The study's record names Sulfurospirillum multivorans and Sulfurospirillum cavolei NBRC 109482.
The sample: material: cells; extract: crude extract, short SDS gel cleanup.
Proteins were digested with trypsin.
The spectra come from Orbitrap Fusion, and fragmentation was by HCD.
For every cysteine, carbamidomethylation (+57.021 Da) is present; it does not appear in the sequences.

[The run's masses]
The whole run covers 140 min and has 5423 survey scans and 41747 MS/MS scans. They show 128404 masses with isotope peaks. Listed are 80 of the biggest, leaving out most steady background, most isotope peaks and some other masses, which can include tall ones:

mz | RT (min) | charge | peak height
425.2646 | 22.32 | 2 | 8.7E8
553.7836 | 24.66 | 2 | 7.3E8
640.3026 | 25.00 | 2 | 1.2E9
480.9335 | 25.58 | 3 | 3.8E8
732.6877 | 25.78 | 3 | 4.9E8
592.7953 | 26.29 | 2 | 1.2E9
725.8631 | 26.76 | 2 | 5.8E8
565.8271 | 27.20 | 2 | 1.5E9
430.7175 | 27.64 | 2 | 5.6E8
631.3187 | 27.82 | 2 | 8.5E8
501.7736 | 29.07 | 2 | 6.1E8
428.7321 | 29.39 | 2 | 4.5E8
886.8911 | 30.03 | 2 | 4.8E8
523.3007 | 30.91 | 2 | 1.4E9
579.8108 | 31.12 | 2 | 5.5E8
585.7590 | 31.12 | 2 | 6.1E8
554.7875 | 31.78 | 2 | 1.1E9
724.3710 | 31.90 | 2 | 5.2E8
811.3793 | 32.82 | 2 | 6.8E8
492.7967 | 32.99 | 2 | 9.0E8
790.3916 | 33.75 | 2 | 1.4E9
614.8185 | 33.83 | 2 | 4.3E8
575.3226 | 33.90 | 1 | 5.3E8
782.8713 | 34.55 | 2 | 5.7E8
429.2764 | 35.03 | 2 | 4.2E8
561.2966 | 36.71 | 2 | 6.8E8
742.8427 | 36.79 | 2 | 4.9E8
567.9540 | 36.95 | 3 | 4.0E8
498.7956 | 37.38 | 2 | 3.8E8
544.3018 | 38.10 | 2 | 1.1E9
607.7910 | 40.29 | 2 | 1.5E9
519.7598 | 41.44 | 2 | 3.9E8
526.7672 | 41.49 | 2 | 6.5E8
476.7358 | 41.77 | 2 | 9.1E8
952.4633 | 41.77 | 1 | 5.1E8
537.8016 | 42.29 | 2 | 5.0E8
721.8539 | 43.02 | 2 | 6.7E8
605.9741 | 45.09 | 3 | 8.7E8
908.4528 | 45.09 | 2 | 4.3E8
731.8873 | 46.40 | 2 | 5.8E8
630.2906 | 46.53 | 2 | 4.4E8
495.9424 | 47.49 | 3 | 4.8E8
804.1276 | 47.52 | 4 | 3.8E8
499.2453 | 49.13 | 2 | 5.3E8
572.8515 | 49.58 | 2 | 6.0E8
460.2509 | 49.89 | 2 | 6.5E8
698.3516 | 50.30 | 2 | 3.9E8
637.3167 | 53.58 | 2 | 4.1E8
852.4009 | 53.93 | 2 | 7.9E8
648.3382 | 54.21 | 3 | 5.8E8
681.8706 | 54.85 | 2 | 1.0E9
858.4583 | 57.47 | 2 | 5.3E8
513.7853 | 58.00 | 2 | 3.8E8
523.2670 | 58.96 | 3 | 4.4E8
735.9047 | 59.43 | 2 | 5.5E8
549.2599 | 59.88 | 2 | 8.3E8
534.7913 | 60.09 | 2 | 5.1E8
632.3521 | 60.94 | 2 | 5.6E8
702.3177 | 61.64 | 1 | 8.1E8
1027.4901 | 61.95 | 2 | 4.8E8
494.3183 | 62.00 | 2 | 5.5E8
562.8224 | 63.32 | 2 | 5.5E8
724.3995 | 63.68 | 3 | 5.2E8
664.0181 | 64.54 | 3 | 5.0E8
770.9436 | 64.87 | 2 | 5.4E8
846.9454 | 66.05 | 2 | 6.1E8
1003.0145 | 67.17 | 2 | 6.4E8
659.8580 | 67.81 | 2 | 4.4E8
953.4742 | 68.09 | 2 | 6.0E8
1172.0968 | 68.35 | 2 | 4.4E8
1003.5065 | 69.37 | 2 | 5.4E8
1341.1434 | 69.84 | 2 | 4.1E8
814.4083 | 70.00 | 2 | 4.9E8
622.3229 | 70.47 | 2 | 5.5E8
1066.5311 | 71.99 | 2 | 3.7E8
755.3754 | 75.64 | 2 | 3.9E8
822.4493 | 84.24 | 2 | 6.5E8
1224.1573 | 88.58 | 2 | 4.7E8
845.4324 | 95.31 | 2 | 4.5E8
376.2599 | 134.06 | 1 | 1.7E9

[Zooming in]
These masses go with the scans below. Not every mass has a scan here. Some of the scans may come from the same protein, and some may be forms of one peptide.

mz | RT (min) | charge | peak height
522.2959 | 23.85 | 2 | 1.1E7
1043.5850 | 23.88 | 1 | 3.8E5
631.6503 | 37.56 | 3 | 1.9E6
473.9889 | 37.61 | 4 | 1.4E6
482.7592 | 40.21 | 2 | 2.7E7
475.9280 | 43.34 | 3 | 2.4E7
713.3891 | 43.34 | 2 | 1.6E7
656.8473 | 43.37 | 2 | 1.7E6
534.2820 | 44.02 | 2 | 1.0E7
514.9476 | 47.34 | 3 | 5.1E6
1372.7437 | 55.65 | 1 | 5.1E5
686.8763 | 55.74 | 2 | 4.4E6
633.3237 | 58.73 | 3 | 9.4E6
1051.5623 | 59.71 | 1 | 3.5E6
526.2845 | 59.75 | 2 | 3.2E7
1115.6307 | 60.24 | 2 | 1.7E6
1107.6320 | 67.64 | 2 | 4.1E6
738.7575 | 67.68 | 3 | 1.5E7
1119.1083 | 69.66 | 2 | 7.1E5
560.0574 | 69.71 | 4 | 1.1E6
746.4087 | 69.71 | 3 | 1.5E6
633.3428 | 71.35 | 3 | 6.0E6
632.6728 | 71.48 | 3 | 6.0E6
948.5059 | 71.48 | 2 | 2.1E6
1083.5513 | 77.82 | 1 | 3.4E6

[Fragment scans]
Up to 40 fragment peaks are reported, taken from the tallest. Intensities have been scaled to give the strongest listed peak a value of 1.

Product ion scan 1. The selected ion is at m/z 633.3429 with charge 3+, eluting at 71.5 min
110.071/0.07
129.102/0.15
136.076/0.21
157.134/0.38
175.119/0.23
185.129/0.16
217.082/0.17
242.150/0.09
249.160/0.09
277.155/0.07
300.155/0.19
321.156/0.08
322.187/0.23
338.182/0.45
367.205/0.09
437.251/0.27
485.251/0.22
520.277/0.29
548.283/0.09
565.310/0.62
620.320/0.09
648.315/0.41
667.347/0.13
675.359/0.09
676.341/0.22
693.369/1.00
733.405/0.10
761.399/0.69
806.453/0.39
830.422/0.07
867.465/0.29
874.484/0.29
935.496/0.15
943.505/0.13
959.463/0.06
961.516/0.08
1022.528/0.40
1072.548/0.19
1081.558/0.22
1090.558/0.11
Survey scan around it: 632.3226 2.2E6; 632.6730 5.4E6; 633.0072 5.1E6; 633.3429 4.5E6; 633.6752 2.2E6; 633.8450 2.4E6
Peptide: ALHYYLISEIQQVYR with an M+2 precursor
Match confidence: 0.99
Assignments: {"110.071": "imm(H)", "136.076": "imm(Y)", "157.134": "a2", "175.119": "y1", "185.129": "b2", "217.082": "int SE", "242.150": "int IQ", "249.160": "int YL-CO", "277.155": "int YL", "321.156": "y2-NH3", "322.187": "b3", "338.182": "y2", "437.251": "y3", "485.251": "b4", "548.283": "y4-NH3", "565.310": "y4", "620.320": "a5", "648.315": "b5", "676.341": "y5-NH3", "693.369": "y5", "733.405": "a6", "761.399": "b6", "806.453": "y6", "874.484": "b7", "935.496": "y7", "943.505": "b8-H2O", "961.516": "b8", "1022.528": "y8", "1072.548": "b9-H2O", "1090.558": "b9"}

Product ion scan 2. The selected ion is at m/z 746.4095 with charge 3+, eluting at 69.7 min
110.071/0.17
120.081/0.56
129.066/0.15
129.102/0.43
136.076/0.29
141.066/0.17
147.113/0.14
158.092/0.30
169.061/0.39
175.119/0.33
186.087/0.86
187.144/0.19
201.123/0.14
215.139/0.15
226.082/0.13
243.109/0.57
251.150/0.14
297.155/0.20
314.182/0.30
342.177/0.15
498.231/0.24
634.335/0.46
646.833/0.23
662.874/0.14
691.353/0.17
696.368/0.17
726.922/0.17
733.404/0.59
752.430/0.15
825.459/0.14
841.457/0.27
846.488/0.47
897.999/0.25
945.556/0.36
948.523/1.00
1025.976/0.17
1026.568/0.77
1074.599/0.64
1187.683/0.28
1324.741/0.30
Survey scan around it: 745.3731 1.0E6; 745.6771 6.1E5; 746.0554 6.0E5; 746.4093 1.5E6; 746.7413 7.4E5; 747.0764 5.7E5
Peptide: GQGVTINDKHIEVIVSQMLR
Match confidence: 0.99
Assignments: {"110.071": "imm(H)", "158.092": "a2", "169.061": "b2-NH3", "175.119": "y1", "186.087": "b2", "187.144": "int TI-CO", "201.123": "int VT", "215.139": "int TI", "226.082": "b3-NH3", "243.109": "b3", "251.150": "int HI", "314.182": "a4", "342.177": "b4", "634.335": "y5", "646.833": "b12++", "662.874": "y11++", "696.368": "b13++", "726.922": "y12++", "733.404": "y6", "841.457": "y14++", "846.488": "y7", "897.999": "y15++", "945.556": "y8", "948.523": "y16++", "1026.568": "y18++", "1074.599": "y9", "1187.683": "y10", "1324.741": "y11"}

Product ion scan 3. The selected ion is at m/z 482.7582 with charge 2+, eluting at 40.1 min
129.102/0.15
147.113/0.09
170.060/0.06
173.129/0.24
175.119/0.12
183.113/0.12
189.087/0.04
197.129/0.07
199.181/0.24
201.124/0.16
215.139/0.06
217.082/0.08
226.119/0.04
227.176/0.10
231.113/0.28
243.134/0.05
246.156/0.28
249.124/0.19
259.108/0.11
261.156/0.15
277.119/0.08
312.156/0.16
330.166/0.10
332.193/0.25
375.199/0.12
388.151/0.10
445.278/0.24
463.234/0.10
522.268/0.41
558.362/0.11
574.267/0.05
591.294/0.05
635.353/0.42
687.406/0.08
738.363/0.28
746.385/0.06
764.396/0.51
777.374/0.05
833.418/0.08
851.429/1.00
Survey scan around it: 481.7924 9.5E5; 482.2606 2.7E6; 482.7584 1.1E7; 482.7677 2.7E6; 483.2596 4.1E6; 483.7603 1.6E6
Peptide: ISELFEAR
Match confidence: 0.99
Assignments: {"173.129": "a2", "175.119": "y1", "183.113": "b2-H2O", "189.087": "int SE-CO", "201.124": "b2", "215.139": "int EL-CO", "217.082": "int SE", "243.134": "int EL", "246.156": "y2", "312.156": "b3-H2O", "330.166": "b3", "375.199": "y3", "522.268": "y4", "635.353": "y5", "746.385": "y6-H2O", "764.396": "y6", "833.418": "y7-H2O", "851.429": "y7"}
Likely co-fragmented peptide: EFEIIANK (2+, m/z 482.26): y1 147.113, y2 261.156, b2 277.119, y3 332.193, y4 445.278, y5 558.362, y6 687.406

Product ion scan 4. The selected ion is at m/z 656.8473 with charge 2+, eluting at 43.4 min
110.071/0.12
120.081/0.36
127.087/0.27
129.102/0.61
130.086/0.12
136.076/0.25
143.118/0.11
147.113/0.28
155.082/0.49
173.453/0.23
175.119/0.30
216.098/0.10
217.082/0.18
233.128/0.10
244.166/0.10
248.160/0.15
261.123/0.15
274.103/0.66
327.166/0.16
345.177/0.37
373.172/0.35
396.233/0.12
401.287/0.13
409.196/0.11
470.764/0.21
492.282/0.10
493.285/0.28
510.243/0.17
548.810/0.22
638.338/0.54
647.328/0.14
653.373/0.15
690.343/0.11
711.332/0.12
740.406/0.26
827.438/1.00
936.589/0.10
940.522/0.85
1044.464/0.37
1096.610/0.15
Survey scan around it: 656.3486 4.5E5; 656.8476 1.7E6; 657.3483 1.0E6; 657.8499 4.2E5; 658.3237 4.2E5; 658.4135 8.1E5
Peptide: TDGVISSHDILR
Match confidence: 0.99
Assignments: {"110.071": "imm(H)", "175.119": "y1", "217.082": "b2", "274.103": "b3", "345.177": "a4", "373.172": "b4", "401.287": "y3", "470.764": "y8++", "548.810": "y10++", "653.373": "y5", "740.406": "y6", "827.438": "y7", "940.522": "y8", "1096.610": "y10"}

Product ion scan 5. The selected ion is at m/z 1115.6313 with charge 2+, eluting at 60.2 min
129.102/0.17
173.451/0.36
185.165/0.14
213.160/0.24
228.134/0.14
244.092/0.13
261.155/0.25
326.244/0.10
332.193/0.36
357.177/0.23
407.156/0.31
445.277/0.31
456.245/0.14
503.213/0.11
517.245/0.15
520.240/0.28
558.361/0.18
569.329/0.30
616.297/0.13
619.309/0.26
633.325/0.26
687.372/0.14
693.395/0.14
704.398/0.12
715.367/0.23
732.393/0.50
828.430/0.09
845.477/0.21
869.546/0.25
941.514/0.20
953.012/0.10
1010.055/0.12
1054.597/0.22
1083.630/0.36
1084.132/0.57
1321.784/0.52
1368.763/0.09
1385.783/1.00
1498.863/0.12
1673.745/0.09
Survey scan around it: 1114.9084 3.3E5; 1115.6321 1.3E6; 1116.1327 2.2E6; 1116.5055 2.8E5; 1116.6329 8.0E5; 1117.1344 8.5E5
Peptide: LVINEYLPSGM(+15.99)KPTIIIANK
Match confidence: 0.99
Assignments: {"129.102": "y1-H2O", "185.165": "a2", "213.160": "b2", "228.134": "int IN", "244.092": "int NE", "261.155": "y2", "326.244": "b3", "332.193": "y3", "357.177": "int INE", "407.156": "int NEY", "445.277": "y4", "456.245": "int VINE", "517.245": "int PSGM(+15.99)K", "520.240": "int INEY", "558.361": "y5", "569.329": "b5", "693.395": "y13++", "704.398": "a6", "715.367": "b6-NH3", "732.393": "b6", "845.477": "b7", "869.546": "y8", "953.012": "y17++", "1083.630": "parent-CH4SO++", "1084.132": "parent-CH4SO++ 13C", "1321.784": "y13-CH4SO", "1368.763": "y13-NH3", "1385.783": "y13", "1498.863": "y14"}

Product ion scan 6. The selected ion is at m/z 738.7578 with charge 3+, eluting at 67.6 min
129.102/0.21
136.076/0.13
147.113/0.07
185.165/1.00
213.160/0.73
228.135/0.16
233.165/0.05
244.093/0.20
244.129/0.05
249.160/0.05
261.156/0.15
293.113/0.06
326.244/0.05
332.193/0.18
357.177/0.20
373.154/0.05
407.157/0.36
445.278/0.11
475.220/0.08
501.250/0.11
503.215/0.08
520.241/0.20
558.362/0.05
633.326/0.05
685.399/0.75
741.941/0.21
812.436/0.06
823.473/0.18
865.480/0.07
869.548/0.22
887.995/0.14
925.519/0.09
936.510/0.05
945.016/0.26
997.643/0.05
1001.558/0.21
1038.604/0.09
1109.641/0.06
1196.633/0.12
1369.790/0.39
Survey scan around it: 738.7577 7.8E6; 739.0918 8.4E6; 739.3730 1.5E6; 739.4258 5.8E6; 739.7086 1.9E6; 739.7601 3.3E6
Relative to scan 5, this peptide measures about 16.00 Da lighter. Recurring here: scan 5's b2, b3, y2, y3, y4, y5 and y8. Shifted by that mass, divided by the ion's charge: that scan's y13 to 1369.790, y13++ to 685.399, y17++ to 945.016.
Peptide: LVINEYLPSGMKPTIIIANK
Match confidence: 0.99
Assignments: {"129.102": "y1-H2O", "136.076": "imm(Y)", "147.113": "y1", "185.165": "a2", "213.160": "b2", "228.135": "int IN", "244.093": "int NE", "244.129": "y2-NH3", "261.156": "y2", "293.113": "int EY", "326.244": "b3", "332.193": "y3", "357.177": "int INE", "373.154": "int PSGM", "407.157": "int NEY", "445.278": "y4", "501.250": "int PSGMK", "520.241": "int INEY", "558.362": "y5", "685.399": "y13++", "741.941": "y14++", "823.473": "y15++", "869.548": "y8", "887.995": "y16++", "936.510": "y17-NH3++", "945.016": "y17++", "997.643": "y9", "1001.558": "y18++", "1369.790": "y13"}

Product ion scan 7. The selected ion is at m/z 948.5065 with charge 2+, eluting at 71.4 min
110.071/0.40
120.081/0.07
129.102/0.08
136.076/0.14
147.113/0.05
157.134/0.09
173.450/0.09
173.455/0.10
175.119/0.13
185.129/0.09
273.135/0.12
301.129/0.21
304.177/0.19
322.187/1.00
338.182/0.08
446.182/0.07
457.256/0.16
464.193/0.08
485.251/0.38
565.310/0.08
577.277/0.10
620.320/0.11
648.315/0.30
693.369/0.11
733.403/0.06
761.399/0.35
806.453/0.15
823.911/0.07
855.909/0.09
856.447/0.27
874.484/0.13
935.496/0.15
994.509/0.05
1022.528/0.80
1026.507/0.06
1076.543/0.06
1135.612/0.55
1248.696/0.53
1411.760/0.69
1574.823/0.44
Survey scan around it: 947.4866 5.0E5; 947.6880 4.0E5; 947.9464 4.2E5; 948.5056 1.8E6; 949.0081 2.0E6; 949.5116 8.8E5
Peptide: ALHYYLISEIQQVYR
Match confidence: 0.99
Assignments: {"110.071": "imm(H)", "136.076": "imm(Y)", "157.134": "a2", "175.119": "y1", "185.129": "b2", "273.135": "int HY-CO", "301.129": "int HY", "304.177": "b3-H2O", "322.187": "b3", "338.182": "y2", "457.256": "a4", "464.193": "int HYY", "485.251": "b4", "565.310": "y4", "577.277": "int LHYY", "620.320": "a5", "648.315": "b5", "693.369": "y5", "733.403": "a6", "761.399": "b6", "806.453": "y6", "856.447": "y13++", "874.484": "b7", "935.496": "y7", "1022.528": "y8", "1135.612": "y9", "1248.696": "y10", "1411.760": "y11", "1574.823": "y12"}

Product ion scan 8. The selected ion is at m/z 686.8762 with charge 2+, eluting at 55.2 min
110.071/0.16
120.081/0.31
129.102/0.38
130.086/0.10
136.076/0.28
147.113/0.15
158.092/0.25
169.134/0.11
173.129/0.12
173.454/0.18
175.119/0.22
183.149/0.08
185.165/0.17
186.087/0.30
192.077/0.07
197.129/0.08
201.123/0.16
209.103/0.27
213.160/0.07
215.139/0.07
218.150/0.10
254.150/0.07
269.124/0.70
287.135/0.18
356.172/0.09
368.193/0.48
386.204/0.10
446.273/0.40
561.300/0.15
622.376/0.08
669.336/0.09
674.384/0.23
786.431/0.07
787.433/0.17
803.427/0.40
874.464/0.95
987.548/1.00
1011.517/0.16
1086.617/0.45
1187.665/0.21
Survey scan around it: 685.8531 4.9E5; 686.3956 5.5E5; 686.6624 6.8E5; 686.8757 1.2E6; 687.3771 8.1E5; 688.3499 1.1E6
Peptide: NATVIAEIDGTIR
Match confidence: 0.99
Assignments: {"158.092": "a2", "173.129": "int TV-CO", "175.119": "y1", "185.165": "int VI-CO", "186.087": "b2", "197.129": "int TI-H2O", "201.123": "int TV", "213.160": "int VI", "215.139": "int TI", "269.124": "b3-H2O", "287.135": "b3", "368.193": "b4-H2O", "386.204": "b4", "446.273": "y4", "561.300": "y5", "674.384": "y6", "803.427": "y7", "874.464": "y8", "987.548": "y9", "1086.617": "y10", "1187.665": "y11"}

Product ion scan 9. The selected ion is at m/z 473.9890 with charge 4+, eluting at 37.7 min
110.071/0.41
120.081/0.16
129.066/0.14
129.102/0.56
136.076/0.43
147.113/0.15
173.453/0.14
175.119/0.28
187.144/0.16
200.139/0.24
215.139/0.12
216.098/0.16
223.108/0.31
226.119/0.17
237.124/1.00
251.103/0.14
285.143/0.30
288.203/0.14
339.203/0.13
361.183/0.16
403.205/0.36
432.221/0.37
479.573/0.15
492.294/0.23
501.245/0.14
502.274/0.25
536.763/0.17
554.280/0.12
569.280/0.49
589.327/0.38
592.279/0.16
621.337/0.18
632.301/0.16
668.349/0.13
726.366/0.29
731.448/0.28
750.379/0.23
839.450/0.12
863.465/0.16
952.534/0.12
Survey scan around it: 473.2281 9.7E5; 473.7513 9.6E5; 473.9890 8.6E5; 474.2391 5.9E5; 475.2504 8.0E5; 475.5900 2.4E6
Peptide: NTQIHVQAGEFVHAGER
Match confidence: 0.99
Assignments: {"110.071": "imm(H)", "120.081": "imm(F)", "175.119": "y1", "216.098": "b2", "285.143": "y5++", "361.183": "y3", "432.221": "y4", "479.573": "y13+++", "501.245": "y9++", "536.763": "y10++", "569.280": "y5", "592.279": "y11-NH3++", "668.349": "y6"}

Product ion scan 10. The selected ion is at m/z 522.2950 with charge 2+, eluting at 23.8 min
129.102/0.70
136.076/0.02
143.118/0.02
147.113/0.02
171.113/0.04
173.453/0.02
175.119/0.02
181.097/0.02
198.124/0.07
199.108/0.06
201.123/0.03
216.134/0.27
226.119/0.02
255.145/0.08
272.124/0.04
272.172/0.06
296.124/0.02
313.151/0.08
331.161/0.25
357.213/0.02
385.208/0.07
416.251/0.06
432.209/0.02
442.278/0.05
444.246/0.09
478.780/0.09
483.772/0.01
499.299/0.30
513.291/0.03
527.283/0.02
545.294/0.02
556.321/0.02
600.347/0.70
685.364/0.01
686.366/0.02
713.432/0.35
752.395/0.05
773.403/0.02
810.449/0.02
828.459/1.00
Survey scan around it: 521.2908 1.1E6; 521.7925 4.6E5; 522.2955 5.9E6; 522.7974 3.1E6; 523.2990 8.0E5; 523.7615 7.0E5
Peptide: SKDITGGLPR
Match confidence: 0.99
Assignments: {"143.118": "int GL-CO", "171.113": "int GL", "175.119": "y1", "198.124": "b2-H2O", "199.108": "b2-NH3", "216.134": "b2", "255.145": "y2-NH3", "272.172": "y2", "313.151": "b3-H2O", "331.161": "b3", "357.213": "int KDI", "416.251": "a4", "442.278": "y4", "444.246": "b4", "478.780": "y9++", "499.299": "y5", "513.291": "parent-H2O++", "527.283": "b5-H2O", "545.294": "b5", "600.347": "y6", "713.432": "y7", "810.449": "y8-H2O", "828.459": "y8"}

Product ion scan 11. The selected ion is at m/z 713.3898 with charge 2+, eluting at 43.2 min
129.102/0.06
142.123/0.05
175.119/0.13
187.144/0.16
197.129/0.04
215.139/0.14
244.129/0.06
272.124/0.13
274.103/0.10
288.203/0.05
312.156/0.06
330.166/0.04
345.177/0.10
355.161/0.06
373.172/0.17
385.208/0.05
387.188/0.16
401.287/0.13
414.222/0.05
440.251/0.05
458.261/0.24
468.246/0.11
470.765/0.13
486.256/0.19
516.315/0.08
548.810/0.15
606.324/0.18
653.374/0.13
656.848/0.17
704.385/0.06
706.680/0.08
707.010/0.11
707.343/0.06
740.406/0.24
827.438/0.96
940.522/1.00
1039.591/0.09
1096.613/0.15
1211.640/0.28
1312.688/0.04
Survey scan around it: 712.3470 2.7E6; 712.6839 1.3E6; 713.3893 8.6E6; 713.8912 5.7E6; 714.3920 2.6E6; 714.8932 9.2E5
Relative to scan 4, the neutral mass is about 113.09 Da heavier. Shared peaks include that scan's y3, y5, y6, y7, y8, y8++, y10 and y10++. Shifted by that mass: scan 4's b2 to 330.166 (b3 here), b3 to 387.188 (b4 here), b4 to 486.256 (b5 here).
Peptide: LTDGVISSHDILR
Match confidence: 0.99
Assignments: {"175.119": "y1", "187.144": "a2", "197.129": "b2-H2O", "215.139": "b2", "272.124": "int DGV", "274.103": "int TDG", "288.203": "y2", "312.156": "b3-H2O", "330.166": "b3", "373.172": "int TDGV", "385.208": "int DGVI", "387.188": "b4", "401.287": "y3", "414.222": "y7++", "458.261": "a5", "468.246": "b5-H2O", "470.765": "y8++", "486.256": "b5", "516.315": "y4", "548.810": "y10++", "606.324": "y11++", "653.374": "y5", "656.848": "y12++", "704.385": "parent-H2O++", "740.406": "y6", "827.438": "y7", "940.522": "y8", "1039.591": "y9", "1096.613": "y10", "1211.640": "y11", "1312.688": "y12"}

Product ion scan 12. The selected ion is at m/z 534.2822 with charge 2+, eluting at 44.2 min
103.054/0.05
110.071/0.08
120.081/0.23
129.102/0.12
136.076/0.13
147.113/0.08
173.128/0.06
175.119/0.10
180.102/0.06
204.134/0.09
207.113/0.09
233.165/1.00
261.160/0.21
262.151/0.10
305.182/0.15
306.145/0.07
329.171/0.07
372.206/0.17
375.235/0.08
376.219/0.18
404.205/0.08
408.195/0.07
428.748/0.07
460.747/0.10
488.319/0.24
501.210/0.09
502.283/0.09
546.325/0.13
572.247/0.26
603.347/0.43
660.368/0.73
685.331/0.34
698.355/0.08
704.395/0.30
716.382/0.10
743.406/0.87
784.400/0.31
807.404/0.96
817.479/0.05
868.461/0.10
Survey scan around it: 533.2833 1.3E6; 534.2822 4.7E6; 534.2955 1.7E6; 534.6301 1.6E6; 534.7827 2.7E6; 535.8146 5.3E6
Peptide: FIM(+15.99)GDLISR
Match confidence: 0.99
Assignments: {"120.081": "imm(F)", "175.119": "y1", "233.165": "a2", "261.160": "b2", "262.151": "y2", "372.206": "y7-CH4SO++", "375.235": "y3", "404.205": "y7++", "408.195": "b3", "428.748": "y8-CH4SO++", "460.747": "y8++", "488.319": "y4", "502.283": "parent-CH4SO++", "603.347": "y5", "660.368": "y6", "743.406": "y7-CH4SO", "807.404": "y7"}

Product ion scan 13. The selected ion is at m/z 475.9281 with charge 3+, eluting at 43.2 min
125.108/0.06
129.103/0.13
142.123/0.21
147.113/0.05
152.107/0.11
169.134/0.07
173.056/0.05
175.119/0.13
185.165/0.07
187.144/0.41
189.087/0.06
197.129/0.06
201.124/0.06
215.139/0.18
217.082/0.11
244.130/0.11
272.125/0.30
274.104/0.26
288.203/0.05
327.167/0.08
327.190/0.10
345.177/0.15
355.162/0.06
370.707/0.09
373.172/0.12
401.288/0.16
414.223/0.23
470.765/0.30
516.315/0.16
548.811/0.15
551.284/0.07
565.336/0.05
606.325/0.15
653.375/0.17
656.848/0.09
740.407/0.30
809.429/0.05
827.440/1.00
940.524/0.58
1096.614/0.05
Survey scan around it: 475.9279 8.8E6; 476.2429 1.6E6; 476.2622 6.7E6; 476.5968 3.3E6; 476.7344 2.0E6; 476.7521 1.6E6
The same neutral mass as scan 11, in a different charge state and at about the same time. Recurring here: scan 11's y7, y7++, y8, y8++, y10, y10++, y11++ and y12++.
Peptide: LTDGVISSHDILR
Match confidence: 0.99
Assignments: {"173.056": "int DG", "175.119": "y1", "187.144": "a2", "189.087": "int TD-CO", "197.129": "b2-H2O", "201.124": "int IS", "215.139": "b2", "217.082": "int TD", "272.125": "int DGV", "274.104": "int TDG", "288.203": "y2", "327.190": "y5++", "370.707": "y6++", "373.172": "int TDGV", "401.288": "y3", "414.223": "y7++", "470.765": "y8++", "516.315": "y4", "548.811": "y10++", "606.325": "y11++", "653.375": "y5", "656.848": "y12++", "740.407": "y6", "809.429": "y7-H2O", "827.440": "y7", "940.524": "y8", "1096.614": "y10"}

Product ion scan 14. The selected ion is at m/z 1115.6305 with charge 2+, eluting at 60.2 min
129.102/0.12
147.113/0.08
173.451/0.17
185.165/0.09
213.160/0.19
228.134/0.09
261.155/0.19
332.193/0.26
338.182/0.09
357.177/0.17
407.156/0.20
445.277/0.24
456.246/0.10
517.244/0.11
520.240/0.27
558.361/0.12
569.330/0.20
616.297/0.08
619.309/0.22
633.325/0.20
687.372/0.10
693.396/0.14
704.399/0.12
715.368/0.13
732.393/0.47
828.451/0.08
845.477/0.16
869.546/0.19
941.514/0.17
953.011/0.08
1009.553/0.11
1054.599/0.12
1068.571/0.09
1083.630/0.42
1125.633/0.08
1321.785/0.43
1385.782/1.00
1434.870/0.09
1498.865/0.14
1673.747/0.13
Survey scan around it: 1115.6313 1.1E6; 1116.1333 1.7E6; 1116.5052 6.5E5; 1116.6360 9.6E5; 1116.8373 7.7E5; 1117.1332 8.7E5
Same precursor as scan 5 and at about the same time. The peaks in common include that scan's y3, y4, y5, y8, y13, y13++, y14 and y17++.
Peptide: LVINEYLPSGM(+15.99)KPTIIIANK
Match confidence: 0.99
Assignments: {"129.102": "y1-H2O", "147.113": "y1", "185.165": "a2", "213.160": "b2", "228.134": "int IN", "261.155": "y2", "332.193": "y3", "357.177": "int INE", "407.156": "int NEY", "445.277": "y4", "456.246": "int VINE", "517.244": "int PSGM(+15.99)K", "520.240": "int INEY", "558.361": "y5", "569.330": "b5", "693.396": "y13++", "704.399": "a6", "715.368": "b6-NH3", "732.393": "b6", "828.451": "b7-NH3", "845.477": "b7", "869.546": "y8", "953.011": "y17++", "1009.553": "y18++", "1068.571": "b10-H2O", "1083.630": "parent-CH4SO++", "1321.785": "y13-CH4SO", "1385.782": "y13", "1434.870": "y14-CH4SO", "1498.865": "y14"}

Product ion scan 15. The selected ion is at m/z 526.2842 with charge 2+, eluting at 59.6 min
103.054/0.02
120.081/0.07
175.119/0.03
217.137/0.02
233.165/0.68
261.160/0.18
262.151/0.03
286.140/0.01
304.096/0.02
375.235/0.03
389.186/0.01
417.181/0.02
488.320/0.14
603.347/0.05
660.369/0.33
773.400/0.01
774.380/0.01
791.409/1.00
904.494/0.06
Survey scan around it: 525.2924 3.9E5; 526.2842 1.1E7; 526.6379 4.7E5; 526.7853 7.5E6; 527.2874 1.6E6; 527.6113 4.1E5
Against scan 12, the neutral mass is about 16.00 Da lighter. Recurring here: that scan's b2, y1, y2, y3, y4, y5 and y6. Shifted by that mass: scan 12's y7 to 791.409.
Peptide: FIMGDLISR
Match confidence: 0.99
Assignments: {"120.081": "imm(F)", "175.119": "y1", "233.165": "a2", "261.160": "b2", "262.151": "y2", "286.140": "int GDL", "304.096": "int MGD", "375.235": "y3", "417.181": "int IMGD", "488.320": "y4", "603.347": "y5", "660.369": "y6", "773.400": "y7-H2O", "774.380": "y7-NH3", "791.409": "y7", "904.494": "y8"}

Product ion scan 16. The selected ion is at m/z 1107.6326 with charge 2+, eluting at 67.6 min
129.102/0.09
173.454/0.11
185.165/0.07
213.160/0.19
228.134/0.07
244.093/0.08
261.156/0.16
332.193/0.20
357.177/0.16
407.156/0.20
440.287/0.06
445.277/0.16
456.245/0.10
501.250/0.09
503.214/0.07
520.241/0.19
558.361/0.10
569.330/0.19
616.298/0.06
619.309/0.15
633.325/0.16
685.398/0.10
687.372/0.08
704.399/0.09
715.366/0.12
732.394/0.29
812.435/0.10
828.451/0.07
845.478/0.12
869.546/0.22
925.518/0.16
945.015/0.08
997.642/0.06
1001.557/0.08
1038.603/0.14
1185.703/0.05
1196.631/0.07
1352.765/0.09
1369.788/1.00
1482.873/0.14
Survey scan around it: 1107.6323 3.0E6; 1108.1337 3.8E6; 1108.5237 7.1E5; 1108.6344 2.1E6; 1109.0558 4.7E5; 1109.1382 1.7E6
The same neutral mass as scan 6, in a different charge state and at about the same time. Recurring here: that scan's y4, y5, y8, y9, y13, y13++, y17++ and y18++.
Peptide: LVINEYLPSGMKPTIIIANK
Match confidence: 0.99
Assignments: {"129.102": "y1-H2O", "185.165": "a2", "213.160": "b2", "228.134": "int IN", "244.093": "int NE", "261.156": "y2", "332.193": "y3", "357.177": "int INE", "407.156": "int NEY", "440.287": "b4", "445.277": "y4", "456.245": "int VINE", "501.250": "int PSGMK", "520.241": "int INEY", "558.361": "y5", "569.330": "b5", "685.398": "y13++", "704.399": "a6", "715.366": "b6-NH3", "732.394": "b6", "828.451": "b7-NH3", "845.478": "b7", "869.546": "y8", "945.015": "y17++", "997.642": "y9", "1001.557": "y18++", "1185.703": "y11", "1352.765": "y13-NH3", "1369.788": "y13", "1482.873": "y14"}

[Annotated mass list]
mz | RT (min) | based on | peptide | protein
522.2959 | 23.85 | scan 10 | SKDITGGLPR | rpoC
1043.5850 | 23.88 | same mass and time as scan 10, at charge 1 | SKDITGGLPR | rpoC
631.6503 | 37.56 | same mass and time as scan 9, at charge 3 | NTQIHVQAGEFVHAGER | rpoC
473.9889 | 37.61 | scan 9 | NTQIHVQAGEFVHAGER | rpoC
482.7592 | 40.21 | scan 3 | ISELFEAR | rpoC
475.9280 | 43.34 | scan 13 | LTDGVISSHDILR | rpoC
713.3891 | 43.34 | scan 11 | LTDGVISSHDILR | rpoC
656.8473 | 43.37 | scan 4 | TDGVISSHDILR | rpoC
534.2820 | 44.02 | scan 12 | FIM(+15.99)GDLISR | rpoC
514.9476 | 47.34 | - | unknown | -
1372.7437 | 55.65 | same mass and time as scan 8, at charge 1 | NATVIAEIDGTIR | rpoC
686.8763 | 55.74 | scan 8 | NATVIAEIDGTIR | rpoC
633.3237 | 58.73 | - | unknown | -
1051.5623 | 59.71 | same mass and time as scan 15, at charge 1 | FIMGDLISR | rpoC
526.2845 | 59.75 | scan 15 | FIMGDLISR | rpoC
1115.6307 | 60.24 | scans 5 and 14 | LVINEYLPSGM(+15.99)KPTIIIANK | rpoC
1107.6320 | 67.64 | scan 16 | LVINEYLPSGMKPTIIIANK | rpoC
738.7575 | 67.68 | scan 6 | LVINEYLPSGMKPTIIIANK | rpoC
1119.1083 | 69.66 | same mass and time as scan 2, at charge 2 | GQGVTINDKHIEVIVSQMLR | rpoC
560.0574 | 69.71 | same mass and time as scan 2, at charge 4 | GQGVTINDKHIEVIVSQMLR | rpoC
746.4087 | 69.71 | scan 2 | GQGVTINDKHIEVIVSQMLR | rpoC
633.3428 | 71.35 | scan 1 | ALHYYLISEIQQVYR with an M+2 precursor | rpoC
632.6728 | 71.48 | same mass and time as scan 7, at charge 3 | ALHYYLISEIQQVYR | rpoC
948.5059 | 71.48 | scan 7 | ALHYYLISEIQQVYR | rpoC
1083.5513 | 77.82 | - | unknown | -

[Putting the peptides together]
- Scans 1, 2, 3, 4, 5, 6, 7, 8, 9, 10, 11, 12, 13, 14, 15 and 16: 10 peptides of DNA-directed RNA polymerase subunit beta' (rpoC, A0AA86AKX5). These scans cover residues 1204-1223, 1262-1279, 1283-1295, 1323-1352, 1358-1392 and 1404-1412 of its 1508 residues.